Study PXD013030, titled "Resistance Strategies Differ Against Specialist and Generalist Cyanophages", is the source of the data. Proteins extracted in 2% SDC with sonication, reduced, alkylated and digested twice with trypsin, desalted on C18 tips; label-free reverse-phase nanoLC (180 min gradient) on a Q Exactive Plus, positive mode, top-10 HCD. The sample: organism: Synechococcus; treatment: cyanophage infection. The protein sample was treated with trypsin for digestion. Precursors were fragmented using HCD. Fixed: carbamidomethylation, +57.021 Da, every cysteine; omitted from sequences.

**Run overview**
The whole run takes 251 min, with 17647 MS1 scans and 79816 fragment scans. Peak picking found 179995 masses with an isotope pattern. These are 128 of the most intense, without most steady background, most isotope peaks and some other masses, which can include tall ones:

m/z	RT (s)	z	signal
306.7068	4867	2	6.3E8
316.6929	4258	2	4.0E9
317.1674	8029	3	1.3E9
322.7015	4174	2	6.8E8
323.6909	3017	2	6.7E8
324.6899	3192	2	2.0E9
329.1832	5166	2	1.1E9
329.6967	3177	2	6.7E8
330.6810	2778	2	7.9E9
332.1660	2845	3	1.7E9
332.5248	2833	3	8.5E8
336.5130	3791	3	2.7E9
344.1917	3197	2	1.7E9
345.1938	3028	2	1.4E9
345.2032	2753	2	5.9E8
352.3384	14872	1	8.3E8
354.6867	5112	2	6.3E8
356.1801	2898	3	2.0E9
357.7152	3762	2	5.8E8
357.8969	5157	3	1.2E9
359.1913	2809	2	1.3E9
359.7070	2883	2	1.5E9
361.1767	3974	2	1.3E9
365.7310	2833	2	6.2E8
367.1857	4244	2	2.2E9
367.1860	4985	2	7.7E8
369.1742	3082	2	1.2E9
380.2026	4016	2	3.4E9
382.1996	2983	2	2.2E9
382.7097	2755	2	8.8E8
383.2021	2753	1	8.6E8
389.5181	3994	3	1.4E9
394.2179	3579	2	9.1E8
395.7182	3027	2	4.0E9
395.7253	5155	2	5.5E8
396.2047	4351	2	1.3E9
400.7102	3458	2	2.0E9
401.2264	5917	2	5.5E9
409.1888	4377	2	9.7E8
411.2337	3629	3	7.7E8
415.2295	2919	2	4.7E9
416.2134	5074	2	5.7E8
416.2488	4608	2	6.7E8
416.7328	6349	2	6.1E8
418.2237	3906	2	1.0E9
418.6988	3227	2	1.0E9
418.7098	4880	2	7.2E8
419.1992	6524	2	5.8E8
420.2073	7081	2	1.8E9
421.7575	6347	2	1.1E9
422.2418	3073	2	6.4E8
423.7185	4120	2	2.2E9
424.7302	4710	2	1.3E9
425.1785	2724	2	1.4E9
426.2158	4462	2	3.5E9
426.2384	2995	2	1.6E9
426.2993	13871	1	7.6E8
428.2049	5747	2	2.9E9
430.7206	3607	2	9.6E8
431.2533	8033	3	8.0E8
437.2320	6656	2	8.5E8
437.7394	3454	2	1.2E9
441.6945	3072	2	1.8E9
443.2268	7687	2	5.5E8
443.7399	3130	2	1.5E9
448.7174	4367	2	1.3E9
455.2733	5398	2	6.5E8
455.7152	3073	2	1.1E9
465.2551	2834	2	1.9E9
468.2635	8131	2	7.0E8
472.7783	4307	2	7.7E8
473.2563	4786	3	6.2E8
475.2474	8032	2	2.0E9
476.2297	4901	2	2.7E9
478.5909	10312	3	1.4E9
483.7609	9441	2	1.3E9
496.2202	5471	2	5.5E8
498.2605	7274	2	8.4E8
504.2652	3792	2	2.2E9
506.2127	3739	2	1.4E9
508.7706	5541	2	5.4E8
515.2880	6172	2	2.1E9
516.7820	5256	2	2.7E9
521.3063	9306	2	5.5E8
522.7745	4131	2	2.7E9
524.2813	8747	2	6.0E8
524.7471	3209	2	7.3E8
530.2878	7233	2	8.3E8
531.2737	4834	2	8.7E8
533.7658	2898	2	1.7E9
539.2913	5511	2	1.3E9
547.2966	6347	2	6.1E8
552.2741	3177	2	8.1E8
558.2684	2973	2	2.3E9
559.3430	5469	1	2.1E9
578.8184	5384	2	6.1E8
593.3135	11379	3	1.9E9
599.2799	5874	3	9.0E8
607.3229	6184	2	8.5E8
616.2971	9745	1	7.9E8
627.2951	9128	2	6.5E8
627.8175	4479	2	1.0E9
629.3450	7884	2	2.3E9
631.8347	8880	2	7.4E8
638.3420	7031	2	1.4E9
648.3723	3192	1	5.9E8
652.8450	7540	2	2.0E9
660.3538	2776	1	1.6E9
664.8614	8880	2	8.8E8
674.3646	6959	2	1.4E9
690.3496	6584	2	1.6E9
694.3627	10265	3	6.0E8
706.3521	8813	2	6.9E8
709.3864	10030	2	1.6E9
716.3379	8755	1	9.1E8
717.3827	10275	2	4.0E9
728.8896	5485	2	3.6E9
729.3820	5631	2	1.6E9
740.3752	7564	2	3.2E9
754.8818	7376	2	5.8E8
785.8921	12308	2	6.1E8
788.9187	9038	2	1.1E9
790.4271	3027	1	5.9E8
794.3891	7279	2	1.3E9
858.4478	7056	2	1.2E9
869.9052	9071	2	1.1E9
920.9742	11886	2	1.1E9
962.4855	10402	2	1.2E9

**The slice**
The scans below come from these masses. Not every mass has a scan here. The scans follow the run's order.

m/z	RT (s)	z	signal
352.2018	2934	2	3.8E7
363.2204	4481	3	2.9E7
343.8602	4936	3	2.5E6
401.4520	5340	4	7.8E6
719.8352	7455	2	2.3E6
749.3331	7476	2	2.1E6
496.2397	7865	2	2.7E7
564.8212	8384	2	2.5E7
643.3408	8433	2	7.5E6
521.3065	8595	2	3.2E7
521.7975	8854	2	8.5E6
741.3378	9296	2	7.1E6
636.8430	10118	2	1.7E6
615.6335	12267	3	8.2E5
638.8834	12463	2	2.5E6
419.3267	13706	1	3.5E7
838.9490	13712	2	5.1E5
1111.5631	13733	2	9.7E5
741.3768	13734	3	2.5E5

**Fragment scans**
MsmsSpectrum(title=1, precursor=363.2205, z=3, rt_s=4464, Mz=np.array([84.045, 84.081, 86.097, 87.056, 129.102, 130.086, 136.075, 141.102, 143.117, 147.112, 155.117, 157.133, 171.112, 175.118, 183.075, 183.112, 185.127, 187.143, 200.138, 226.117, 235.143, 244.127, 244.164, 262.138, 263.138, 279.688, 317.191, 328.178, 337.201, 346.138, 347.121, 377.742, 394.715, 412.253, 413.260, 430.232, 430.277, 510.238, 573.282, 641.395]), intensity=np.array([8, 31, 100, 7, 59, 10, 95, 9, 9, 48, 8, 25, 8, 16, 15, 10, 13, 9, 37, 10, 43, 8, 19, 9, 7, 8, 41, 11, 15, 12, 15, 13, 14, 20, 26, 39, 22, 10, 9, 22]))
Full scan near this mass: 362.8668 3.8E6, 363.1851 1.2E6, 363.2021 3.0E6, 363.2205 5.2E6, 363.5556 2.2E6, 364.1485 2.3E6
Identified fragments: 147.112 [y1 +K], 244.164 [y2 +P], 412.253 [y4 +PA], 641.395 [y6 +TK], 377.742 [y7^2 +L], 413.260 [y8^2 +A], 263.138 [b2 +YV], 129.102 [y1-H2O], 130.086 [y1-NH3], 235.143 [a2], 143.117 [VA-CO internal], 157.133 [AL-CO internal], 171.112 [VA internal], 185.127 [AL internal], 84.081 [K-NH3 immonium], 86.097 [L/I immonium], 136.075 [Y immonium]
Possible sequences:
#1 YVALTKPAPK [99%]

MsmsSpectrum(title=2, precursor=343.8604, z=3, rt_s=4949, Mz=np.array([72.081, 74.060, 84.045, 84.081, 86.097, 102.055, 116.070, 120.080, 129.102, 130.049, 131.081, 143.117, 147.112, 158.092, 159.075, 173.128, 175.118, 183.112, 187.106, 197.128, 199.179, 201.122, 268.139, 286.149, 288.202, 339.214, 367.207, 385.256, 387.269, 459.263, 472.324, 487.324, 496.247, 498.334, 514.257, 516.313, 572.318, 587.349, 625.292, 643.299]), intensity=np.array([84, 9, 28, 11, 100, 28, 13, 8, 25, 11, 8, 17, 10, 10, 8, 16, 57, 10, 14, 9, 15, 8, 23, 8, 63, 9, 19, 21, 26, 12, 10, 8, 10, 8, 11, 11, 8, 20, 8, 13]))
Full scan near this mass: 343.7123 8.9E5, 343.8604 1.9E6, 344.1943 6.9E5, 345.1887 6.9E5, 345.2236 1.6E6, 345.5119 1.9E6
Identified fragments: 175.118 [y1 +R], 288.202 [y2 +L], 387.269 [y3 +V], 516.313 [y4 +E], 286.149 [b2 +ER], 514.257 [b4 +VE], 643.299 [b5 +E], 158.092 [y1-NH3], 268.139 [b2-H2O], 367.207 [b3-H2O], 496.247 [b4-H2O], 625.292 [b5-H2O], 102.055 [a1], 72.081 [V immonium], 84.045 [E-H2O immonium], 86.097 [L/I immonium]
Possible sequences:
#1 ERVEEVLR [99%]

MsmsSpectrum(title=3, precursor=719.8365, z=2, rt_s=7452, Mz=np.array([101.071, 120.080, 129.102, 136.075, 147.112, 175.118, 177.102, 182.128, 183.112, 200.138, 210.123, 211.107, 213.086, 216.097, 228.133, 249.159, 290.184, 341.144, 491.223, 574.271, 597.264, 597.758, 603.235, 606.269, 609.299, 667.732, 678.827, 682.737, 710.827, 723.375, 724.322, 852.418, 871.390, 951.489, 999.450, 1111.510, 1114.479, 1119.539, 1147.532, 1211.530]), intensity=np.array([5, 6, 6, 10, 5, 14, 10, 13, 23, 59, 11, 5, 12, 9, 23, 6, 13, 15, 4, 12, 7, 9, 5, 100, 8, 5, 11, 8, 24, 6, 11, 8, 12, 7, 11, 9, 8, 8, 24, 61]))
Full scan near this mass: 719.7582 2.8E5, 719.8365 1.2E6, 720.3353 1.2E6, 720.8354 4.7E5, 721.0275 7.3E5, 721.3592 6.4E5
Identified fragments: 175.118 [y1 +R], 609.299 [y5], 724.322 [y6 +D], 871.390 [y7 +F], 999.450 [y8 +Q], 1114.479 [y9 +D], 1211.530 [y10 +P], 606.269 [y10^2], 228.133 [b2 +QV], 491.223 [y8-H2O^2], 1147.532 [y10-CH4SO], 574.271 [y10-CH4SO^2], 597.264 [y10-H2O^2], 597.758 [y10-NH3^2], 210.123 [b2-H2O], 211.107 [b2-NH3], 101.071 [a1], 200.138 [a2], 710.827 [precursor-H2O^2], 213.086 [PD internal], 341.144 [PDQ internal], 603.235 [PDQFD internal], 120.080 [F immonium]
Possible sequences:
#1 QVPDQFDM[Oxidation]SSLR [99%]

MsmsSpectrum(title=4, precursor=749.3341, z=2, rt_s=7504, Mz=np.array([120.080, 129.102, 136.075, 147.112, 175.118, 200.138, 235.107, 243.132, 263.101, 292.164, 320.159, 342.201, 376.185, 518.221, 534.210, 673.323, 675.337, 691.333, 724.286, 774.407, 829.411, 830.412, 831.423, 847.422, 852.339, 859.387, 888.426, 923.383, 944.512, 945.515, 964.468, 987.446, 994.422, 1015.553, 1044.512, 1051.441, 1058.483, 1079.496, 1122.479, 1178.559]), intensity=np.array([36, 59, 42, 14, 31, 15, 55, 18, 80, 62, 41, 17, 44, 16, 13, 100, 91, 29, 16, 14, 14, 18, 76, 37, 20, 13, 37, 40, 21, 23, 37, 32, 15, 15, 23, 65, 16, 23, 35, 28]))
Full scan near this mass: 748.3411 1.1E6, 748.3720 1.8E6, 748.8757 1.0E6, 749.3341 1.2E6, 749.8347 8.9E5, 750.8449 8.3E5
Identified fragments: 175.118 [y1 +R], 724.286 [y6], 852.339 [y7 +Q], 923.383 [y8 +A], 994.422 [y9 +A], 1051.441 [y10 +G], 1122.479 [y11 +A], 263.101 [b2 +DF], 376.185 [b3 +L], 859.387 [y8-CH4SO], 987.446 [y10-CH4SO], 1058.483 [y11-CH4SO], 235.107 [a2], 120.080 [F immonium]
Possible sequences:
#1 DFLAGAAQM[Oxidation]DDATR [99%]

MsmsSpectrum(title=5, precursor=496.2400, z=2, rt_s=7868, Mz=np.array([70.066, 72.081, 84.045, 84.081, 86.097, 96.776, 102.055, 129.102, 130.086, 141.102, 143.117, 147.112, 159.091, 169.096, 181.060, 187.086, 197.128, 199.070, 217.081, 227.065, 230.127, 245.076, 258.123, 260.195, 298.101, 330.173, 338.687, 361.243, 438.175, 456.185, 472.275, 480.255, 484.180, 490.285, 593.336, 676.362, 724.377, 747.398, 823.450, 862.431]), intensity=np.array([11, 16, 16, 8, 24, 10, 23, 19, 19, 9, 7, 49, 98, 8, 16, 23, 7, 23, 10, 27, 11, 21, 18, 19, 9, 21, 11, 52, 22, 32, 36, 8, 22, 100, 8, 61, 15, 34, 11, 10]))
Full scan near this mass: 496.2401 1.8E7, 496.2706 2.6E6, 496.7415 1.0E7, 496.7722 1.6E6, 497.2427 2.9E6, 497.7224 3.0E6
Identified fragments: 147.112 [y1 +K], 260.195 [y2 +L], 361.243 [y3 +T], 490.285 [y4 +E], 676.362 [y5 +W], 338.687 [y5^2], 747.398 [y6 +A], 862.431 [y7 +D], 245.076 [b2 +ED], 129.102 [y1-H2O], 130.086 [y1-NH3], 472.275 [y4-H2O], 330.173 [y5-NH3^2], 227.065 [b2-H2O], 298.101 [b3-H2O], 484.180 [b4-H2O], 102.055 [a1], 217.081 [a2], 230.127 [AW-CO internal], 258.123 [AW internal], 84.045 [E-H2O immonium], 84.081 [K-NH3 immonium], 86.097 [L/I immonium], 159.091 [W immonium]
Possible sequences:
#1 EDAWETLK [99%]

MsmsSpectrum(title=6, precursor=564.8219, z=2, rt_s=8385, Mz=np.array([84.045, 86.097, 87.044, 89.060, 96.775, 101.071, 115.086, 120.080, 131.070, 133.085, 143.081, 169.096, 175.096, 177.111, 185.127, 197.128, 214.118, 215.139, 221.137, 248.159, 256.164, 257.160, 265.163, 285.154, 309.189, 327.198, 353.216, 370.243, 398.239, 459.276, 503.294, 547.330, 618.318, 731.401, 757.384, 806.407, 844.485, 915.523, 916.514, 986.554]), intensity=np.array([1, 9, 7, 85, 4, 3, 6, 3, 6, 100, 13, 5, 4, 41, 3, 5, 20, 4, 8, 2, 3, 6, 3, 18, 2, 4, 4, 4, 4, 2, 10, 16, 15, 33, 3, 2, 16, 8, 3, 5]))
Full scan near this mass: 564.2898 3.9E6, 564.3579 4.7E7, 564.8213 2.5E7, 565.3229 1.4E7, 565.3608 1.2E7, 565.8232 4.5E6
Identified fragments: 503.294 [y4], 618.318 [y5 +D], 731.401 [y6 +L], 844.485 [y7 +I], 915.523 [y8 +A], 986.554 [y9 +A], 143.081 [b2 +AA], 214.118 [b3 +A], 285.154 [b4 +A], 398.239 [b5 +I], 115.086 [a2], 257.160 [a4], 370.243 [a5], 256.164 [AAI internal], 84.045 [Q-NH3 immonium], 86.097 [L/I immonium], 101.071 [Q immonium]
Possible sequences:
#1 AAAAILDLQSR [99%]

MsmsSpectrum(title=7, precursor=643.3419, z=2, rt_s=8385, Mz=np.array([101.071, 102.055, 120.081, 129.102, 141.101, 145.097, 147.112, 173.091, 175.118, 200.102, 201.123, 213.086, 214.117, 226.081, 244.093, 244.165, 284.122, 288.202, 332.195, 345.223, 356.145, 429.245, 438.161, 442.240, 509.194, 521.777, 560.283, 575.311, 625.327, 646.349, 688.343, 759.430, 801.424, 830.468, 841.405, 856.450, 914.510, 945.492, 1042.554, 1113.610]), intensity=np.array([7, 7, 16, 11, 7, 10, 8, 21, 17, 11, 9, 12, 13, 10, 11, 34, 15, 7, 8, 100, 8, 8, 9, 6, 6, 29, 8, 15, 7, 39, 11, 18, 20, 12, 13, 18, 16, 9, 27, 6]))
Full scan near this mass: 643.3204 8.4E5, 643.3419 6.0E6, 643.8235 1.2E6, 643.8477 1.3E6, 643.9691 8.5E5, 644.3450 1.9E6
Identified fragments: 147.112 [y1 +K], 244.165 [y2 +P], 429.245 [y4 +GQ], 560.283 [y5 +M], 688.343 [y6 +Q], 801.424 [y7 +L], 914.510 [y8 +L], 1113.610 [y10 +AQ], 173.091 [b2 +TA], 129.102 [y1-H2O], 145.097 [a2], 101.071 [Q immonium]
Possible sequences:
#1 TAAQLLQMGQPK [90%]

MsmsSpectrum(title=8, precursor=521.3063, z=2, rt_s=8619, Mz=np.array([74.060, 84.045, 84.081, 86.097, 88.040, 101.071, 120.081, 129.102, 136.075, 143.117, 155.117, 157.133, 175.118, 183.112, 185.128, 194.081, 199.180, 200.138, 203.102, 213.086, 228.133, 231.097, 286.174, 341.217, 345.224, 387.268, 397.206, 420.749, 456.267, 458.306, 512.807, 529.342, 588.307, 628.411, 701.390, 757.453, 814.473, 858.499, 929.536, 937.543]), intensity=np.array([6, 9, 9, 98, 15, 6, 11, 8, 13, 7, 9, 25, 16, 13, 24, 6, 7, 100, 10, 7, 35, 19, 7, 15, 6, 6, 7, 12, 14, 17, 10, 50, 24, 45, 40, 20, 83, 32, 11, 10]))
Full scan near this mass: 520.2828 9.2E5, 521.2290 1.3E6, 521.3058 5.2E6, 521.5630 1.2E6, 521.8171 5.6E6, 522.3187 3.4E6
Identified fragments: 175.118 [y1 +R], 345.224 [y3 +GL], 588.307 [y5 +NE], 701.390 [y6 +L], 814.473 [y7 +L], 228.133 [b2 +NI], 341.217 [b3 +L], 200.138 [a2], 84.045 [E-H2O immonium], 86.097 [L/I immonium]
Possible sequences:
#1 NILLNEGLR [99%]
Likely also present: LATEVAAVLR/2 at m/z 521.82, with 185.128 [b2], 286.174 [b3], 387.268 [y3], 458.306 [y4], 529.342 [y5], 628.411 [y6], 757.453 [y7], 858.499 [y8], 929.536 [y9]

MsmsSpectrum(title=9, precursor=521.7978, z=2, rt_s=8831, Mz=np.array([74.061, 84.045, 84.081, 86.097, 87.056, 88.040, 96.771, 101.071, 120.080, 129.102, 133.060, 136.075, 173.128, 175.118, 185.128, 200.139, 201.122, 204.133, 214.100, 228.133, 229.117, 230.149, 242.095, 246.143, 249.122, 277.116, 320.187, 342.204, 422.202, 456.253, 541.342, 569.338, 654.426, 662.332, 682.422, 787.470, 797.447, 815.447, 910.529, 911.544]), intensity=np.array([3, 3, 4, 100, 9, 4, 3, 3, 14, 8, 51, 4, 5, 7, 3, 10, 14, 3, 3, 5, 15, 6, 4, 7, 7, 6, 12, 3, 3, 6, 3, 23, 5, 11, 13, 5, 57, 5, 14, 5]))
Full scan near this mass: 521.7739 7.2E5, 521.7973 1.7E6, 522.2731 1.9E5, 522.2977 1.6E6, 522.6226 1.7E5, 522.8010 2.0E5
Against scan 8, this peptide measures about 0.98 Da heavier. Recurring here: scan 8's y1. Shifted by that mass: that scan's b2 to 229.117, b3 to 342.204.
Identified fragments: 175.118 [y1 +R], 229.117 [b2 +N[Deamidated]I], 342.204 [b3 +L], 569.338 [b5 +LN], 456.253 [y4-H2O], 797.447 [y7-NH3], 910.529 [y8-NH3], 88.040 [a1], 201.122 [a2], 200.139 [LN-CO internal], 228.133 [LN internal], 84.045 [E-H2O immonium], 86.097 [L/I immonium], 87.056 [N immonium]
Possible sequences:
#1 N[Deamidated]ILLNEGLR [85%]

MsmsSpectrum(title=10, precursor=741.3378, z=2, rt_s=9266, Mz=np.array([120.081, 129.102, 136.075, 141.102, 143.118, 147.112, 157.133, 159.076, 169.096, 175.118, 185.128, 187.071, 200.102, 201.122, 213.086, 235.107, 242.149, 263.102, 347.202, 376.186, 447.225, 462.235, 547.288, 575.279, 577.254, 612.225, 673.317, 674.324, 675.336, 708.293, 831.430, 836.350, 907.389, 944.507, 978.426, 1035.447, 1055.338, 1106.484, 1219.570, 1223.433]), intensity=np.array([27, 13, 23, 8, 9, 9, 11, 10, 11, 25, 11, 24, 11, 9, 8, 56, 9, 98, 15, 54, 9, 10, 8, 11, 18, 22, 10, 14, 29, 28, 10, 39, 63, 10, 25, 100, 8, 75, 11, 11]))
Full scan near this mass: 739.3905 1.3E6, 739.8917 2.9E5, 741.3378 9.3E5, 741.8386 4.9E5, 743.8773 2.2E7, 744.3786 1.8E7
Relative to scan 4, this peptide measures about 15.99 Da lighter. Shared peaks include scan 4's b2, b3 and y1. Moved by the same mass: scan 4's y6 to 708.293, y7 to 836.350, y8 to 907.389, y9 to 978.426, y10 to 1035.447.
Identified fragments: 175.118 [y1 +R], 347.202 [y3 +AT], 577.254 [y5 +DD], 708.293 [y6 +M], 836.350 [y7 +Q], 907.389 [y8 +A], 978.426 [y9 +A], 1035.447 [y10 +G], 1106.484 [y11 +A], 1219.570 [y12 +L], 263.102 [b2 +DF], 376.186 [b3 +L], 447.225 [b4 +A], 575.279 [b6 +GA], 235.107 [a2], 547.288 [a6], 157.133 [LA-CO internal], 159.076 [DA-CO internal], 185.128 [LA internal], 187.071 [DA internal], 200.102 [AQ internal], 242.149 [LAG internal], 120.081 [F immonium]
Possible sequences:
#1 DFLAGAAQMDDATR [99%]

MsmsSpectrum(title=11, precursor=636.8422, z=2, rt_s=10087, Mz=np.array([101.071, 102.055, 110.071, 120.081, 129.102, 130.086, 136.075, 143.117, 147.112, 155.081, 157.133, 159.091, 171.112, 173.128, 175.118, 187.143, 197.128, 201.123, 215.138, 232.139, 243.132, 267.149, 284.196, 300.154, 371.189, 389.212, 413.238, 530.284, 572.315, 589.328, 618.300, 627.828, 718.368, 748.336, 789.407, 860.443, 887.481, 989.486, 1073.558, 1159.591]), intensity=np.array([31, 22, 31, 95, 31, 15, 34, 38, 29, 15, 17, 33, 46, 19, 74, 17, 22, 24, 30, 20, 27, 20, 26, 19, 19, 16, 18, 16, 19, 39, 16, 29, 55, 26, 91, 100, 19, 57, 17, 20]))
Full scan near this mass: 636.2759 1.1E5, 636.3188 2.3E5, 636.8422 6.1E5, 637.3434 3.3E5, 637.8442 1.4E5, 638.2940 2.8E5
Identified fragments: 175.118 [y1 +R], 389.212 [y3 +VD], 589.328 [y5 +SI], 718.368 [y6 +E], 789.407 [y7 +A], 860.443 [y8 +A], 989.486 [y9 +E], 1159.591 [y11 +GL], 171.112 [b2 +LG], 284.196 [b3 +L], 413.238 [b4 +E], 143.117 [a2], 173.128 [SI-CO internal], 201.123 [SI internal], 215.138 [LE-CO internal], 243.132 [LE internal], 300.154 [GLE internal], 371.189 [GLEA internal], 102.055 [E immonium]
Possible sequences:
#1 LGLEAAESIVDR [99%]

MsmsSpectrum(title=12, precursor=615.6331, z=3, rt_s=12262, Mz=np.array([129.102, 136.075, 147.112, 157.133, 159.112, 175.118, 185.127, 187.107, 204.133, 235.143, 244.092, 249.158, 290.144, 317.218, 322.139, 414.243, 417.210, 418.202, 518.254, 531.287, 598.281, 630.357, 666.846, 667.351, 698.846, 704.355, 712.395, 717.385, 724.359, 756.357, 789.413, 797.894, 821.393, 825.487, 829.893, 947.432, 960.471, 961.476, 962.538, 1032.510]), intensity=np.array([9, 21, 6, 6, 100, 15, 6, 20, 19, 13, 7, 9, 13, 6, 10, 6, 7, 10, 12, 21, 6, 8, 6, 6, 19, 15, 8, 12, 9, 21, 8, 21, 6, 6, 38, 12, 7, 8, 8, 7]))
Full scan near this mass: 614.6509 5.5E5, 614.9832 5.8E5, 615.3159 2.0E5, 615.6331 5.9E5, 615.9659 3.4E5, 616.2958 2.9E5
Identified fragments: 147.112 [y1 +K], 204.133 [y2 +G], 317.218 [y3 +L], 159.112 [y3^2], 712.395 [y6 +FFT], 825.487 [y7 +L], 962.538 [y8 +H], 698.846 [y12^2], 756.357 [y13^2 +D], 829.893 [y14^2 +F], 187.107 [b2 +SV], 129.102 [y1-H2O], 666.846 [y12-CH4SO^2], 724.359 [y13-CH4SO^2], 797.894 [y14-CH4SO^2], 667.351 [y12-CH4SO^2 M+1]
Possible sequences:
#1 SVFDGM[Oxidation]TEHLFFTLGK [99%]
Likely also present: YVSYALLAGDASVLQDR/3 at m/z 614.32, with 175.118 [y1], 290.144 [y2], 418.202 [y3], 531.287 [y4], 630.357 [y5], 717.385 [y6], 960.471 [y9]

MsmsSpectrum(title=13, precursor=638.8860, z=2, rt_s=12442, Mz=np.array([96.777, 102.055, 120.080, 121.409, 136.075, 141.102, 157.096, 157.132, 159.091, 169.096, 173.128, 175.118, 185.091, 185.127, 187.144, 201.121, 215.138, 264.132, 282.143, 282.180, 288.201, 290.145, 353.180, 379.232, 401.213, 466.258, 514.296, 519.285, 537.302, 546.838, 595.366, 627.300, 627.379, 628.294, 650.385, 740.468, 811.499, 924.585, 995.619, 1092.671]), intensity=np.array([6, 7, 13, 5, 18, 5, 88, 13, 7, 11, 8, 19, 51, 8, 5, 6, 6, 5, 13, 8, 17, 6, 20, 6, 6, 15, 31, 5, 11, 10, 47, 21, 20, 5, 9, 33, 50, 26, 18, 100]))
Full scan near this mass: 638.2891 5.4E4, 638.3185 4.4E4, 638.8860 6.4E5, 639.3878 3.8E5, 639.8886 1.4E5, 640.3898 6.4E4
Identified fragments: 175.118 [y1 +R], 288.201 [y2 +L], 514.296 [y4 +PE], 627.379 [y5 +L], 740.468 [y6 +L], 811.499 [y7 +A], 924.585 [y8 +L], 995.619 [y9 +A], 1092.671 [y10 +P], 546.838 [y10^2], 595.366 [y11^2 +P], 185.091 [b2 +SP], 282.143 [b3 +P], 353.180 [b4 +A], 537.302 [b6 +LA], 650.385 [b7 +L], 264.132 [b3-H2O], 519.285 [b6-H2O], 157.096 [a2], 141.102 [PA-CO internal], 157.132 [AL-CO internal], 169.096 [PA internal], 185.127 [AL internal], 282.180 [PAL internal], 379.232 [PPAL internal], 102.055 [E immonium]
Possible sequences:
#1 SPPALALLPELR [99%]

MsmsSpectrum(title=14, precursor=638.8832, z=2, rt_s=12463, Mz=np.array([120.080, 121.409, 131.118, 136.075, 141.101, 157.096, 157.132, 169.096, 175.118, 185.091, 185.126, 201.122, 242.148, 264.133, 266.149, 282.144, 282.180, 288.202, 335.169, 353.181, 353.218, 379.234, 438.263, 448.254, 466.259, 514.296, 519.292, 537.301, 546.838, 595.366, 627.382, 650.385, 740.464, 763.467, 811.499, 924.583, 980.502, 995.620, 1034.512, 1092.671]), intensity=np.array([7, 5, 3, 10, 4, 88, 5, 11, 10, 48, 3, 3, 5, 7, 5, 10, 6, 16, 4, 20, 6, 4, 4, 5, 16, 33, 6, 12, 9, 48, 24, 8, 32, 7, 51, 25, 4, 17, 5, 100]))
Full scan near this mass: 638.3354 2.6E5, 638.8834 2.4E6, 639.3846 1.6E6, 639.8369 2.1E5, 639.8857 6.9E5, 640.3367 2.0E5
The same precursor as scan 13 and at about the same time. Recurring here: scan 13's y5, y6, y7, y8, y9, y10, y10^2 and y11^2.
Identified fragments: 175.118 [y1 +R], 288.202 [y2 +L], 514.296 [y4 +PE], 627.382 [y5 +L], 740.464 [y6 +L], 811.499 [y7 +A], 924.583 [y8 +L], 995.620 [y9 +A], 1092.671 [y10 +P], 546.838 [y10^2], 595.366 [y11^2 +P], 185.091 [b2 +SP], 282.144 [b3 +P], 353.181 [b4 +A], 466.259 [b5 +L], 537.301 [b6 +A], 650.385 [b7 +L], 763.467 [b8 +L], 264.133 [b3-H2O], 335.169 [b4-H2O], 448.254 [b5-H2O], 519.292 [b6-H2O], 157.096 [a2], 141.101 [PA-CO internal], 157.132 [AL-CO internal], 169.096 [PA internal], 185.126 [AL internal], 266.149 [PPA internal], 282.180 [PAL internal], 353.218 [PALA internal], 379.234 [PPAL internal]
Possible sequences:
#1 SPPALALLPELR [99%]

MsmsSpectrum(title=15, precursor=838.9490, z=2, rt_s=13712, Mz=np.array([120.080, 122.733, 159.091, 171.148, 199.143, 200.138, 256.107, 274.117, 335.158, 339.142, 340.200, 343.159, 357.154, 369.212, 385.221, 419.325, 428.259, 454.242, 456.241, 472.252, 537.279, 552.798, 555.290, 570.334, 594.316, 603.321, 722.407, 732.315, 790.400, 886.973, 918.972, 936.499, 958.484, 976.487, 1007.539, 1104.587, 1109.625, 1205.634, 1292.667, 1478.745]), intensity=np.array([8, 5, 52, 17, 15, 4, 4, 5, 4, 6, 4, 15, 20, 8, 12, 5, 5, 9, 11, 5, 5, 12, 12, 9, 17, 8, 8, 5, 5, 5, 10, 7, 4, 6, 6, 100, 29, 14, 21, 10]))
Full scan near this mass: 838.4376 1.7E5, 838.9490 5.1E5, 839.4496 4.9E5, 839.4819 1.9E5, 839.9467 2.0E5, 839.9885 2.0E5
Identified fragments: 722.407 [y6], 936.499 [y8 +VD], 1007.539 [y9 +A], 1104.587 [y10 +P], 552.798 [y10^2], 1205.634 [y11 +T], 603.321 [y11^2], 1292.667 [y12 +S], 1478.745 [y13 +W], 199.143 [b2 +VV], 385.221 [b3 +W], 472.252 [b4 +S], 594.316 [y11-H2O^2], 454.242 [b4-H2O], 555.290 [b5-H2O], 171.148 [a2], 256.107 [WS-H2O internal], 274.117 [WS internal], 369.212 [TPAV internal], 120.080 [F immonium], 159.091 [W immonium]
Possible sequences:
#1 VVWSTPAVDFSDLLK [99%]

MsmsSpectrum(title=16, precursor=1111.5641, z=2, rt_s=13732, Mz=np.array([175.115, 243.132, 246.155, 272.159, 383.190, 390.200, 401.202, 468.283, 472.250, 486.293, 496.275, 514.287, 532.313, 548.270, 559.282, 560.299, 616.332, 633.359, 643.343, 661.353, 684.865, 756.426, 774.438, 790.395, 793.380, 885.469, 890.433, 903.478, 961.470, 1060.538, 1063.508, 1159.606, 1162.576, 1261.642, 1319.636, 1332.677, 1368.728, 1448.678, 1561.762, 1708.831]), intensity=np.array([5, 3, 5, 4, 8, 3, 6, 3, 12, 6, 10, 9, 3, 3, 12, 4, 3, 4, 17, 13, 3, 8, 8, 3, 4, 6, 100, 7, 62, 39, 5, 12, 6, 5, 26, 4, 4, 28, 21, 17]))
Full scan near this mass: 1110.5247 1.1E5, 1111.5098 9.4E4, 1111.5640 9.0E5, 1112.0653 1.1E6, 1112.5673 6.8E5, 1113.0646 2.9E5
Identified fragments: 246.155 [y2 +AR], 472.250 [y4 +PE], 559.282 [y5 +S], 793.380 [y7 +SF], 890.433 [y8 +P], 961.470 [y9 +A], 1060.538 [y10 +V], 1159.606 [y11 +V], 1319.636 [y12 +C], 1448.678 [y13 +E], 1561.762 [y14 +L], 1708.831 [y15 +F], 243.132 [b2 +EL], 401.202 [b4 +TG], 514.287 [b5 +L], 661.353 [b6 +F], 774.438 [b7 +L], 903.478 [b8 +E], 1063.508 [b9 +C], 1162.576 [b10 +V], 1261.642 [b11 +V], 1332.677 [b12 +A], 383.190 [b4-H2O], 496.275 [b5-H2O], 643.343 [b6-H2O], 756.426 [b7-H2O], 885.469 [b8-H2O], 486.293 [a5], 633.359 [a6], 272.159 [LTG internal], 390.200 [FLE internal]
Possible sequences:
#1 ELTGLFLECVVAPSFSPEAR [99%]

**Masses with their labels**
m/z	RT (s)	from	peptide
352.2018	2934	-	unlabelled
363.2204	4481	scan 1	YVALTKPAPK
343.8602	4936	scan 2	ERVEEVLR
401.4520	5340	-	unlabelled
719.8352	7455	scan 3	QVPDQFDM[Oxidation]SSLR
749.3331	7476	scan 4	DFLAGAAQM[Oxidation]DDATR
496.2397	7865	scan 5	EDAWETLK
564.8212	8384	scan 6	AAAAILDLQSR
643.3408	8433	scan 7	TAAQLLQMGQPK
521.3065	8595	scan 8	NILLNEGLR
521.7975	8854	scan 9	N[Deamidated]ILLNEGLR
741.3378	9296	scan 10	DFLAGAAQMDDATR
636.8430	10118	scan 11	LGLEAAESIVDR
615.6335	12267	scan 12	SVFDGM[Oxidation]TEHLFFTLGK
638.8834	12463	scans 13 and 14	SPPALALLPELR
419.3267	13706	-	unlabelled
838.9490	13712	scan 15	VVWSTPAVDFSDLLK
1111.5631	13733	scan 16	ELTGLFLECVVAPSFSPEAR
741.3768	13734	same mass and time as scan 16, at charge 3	ELTGLFLECVVAPSFSPEAR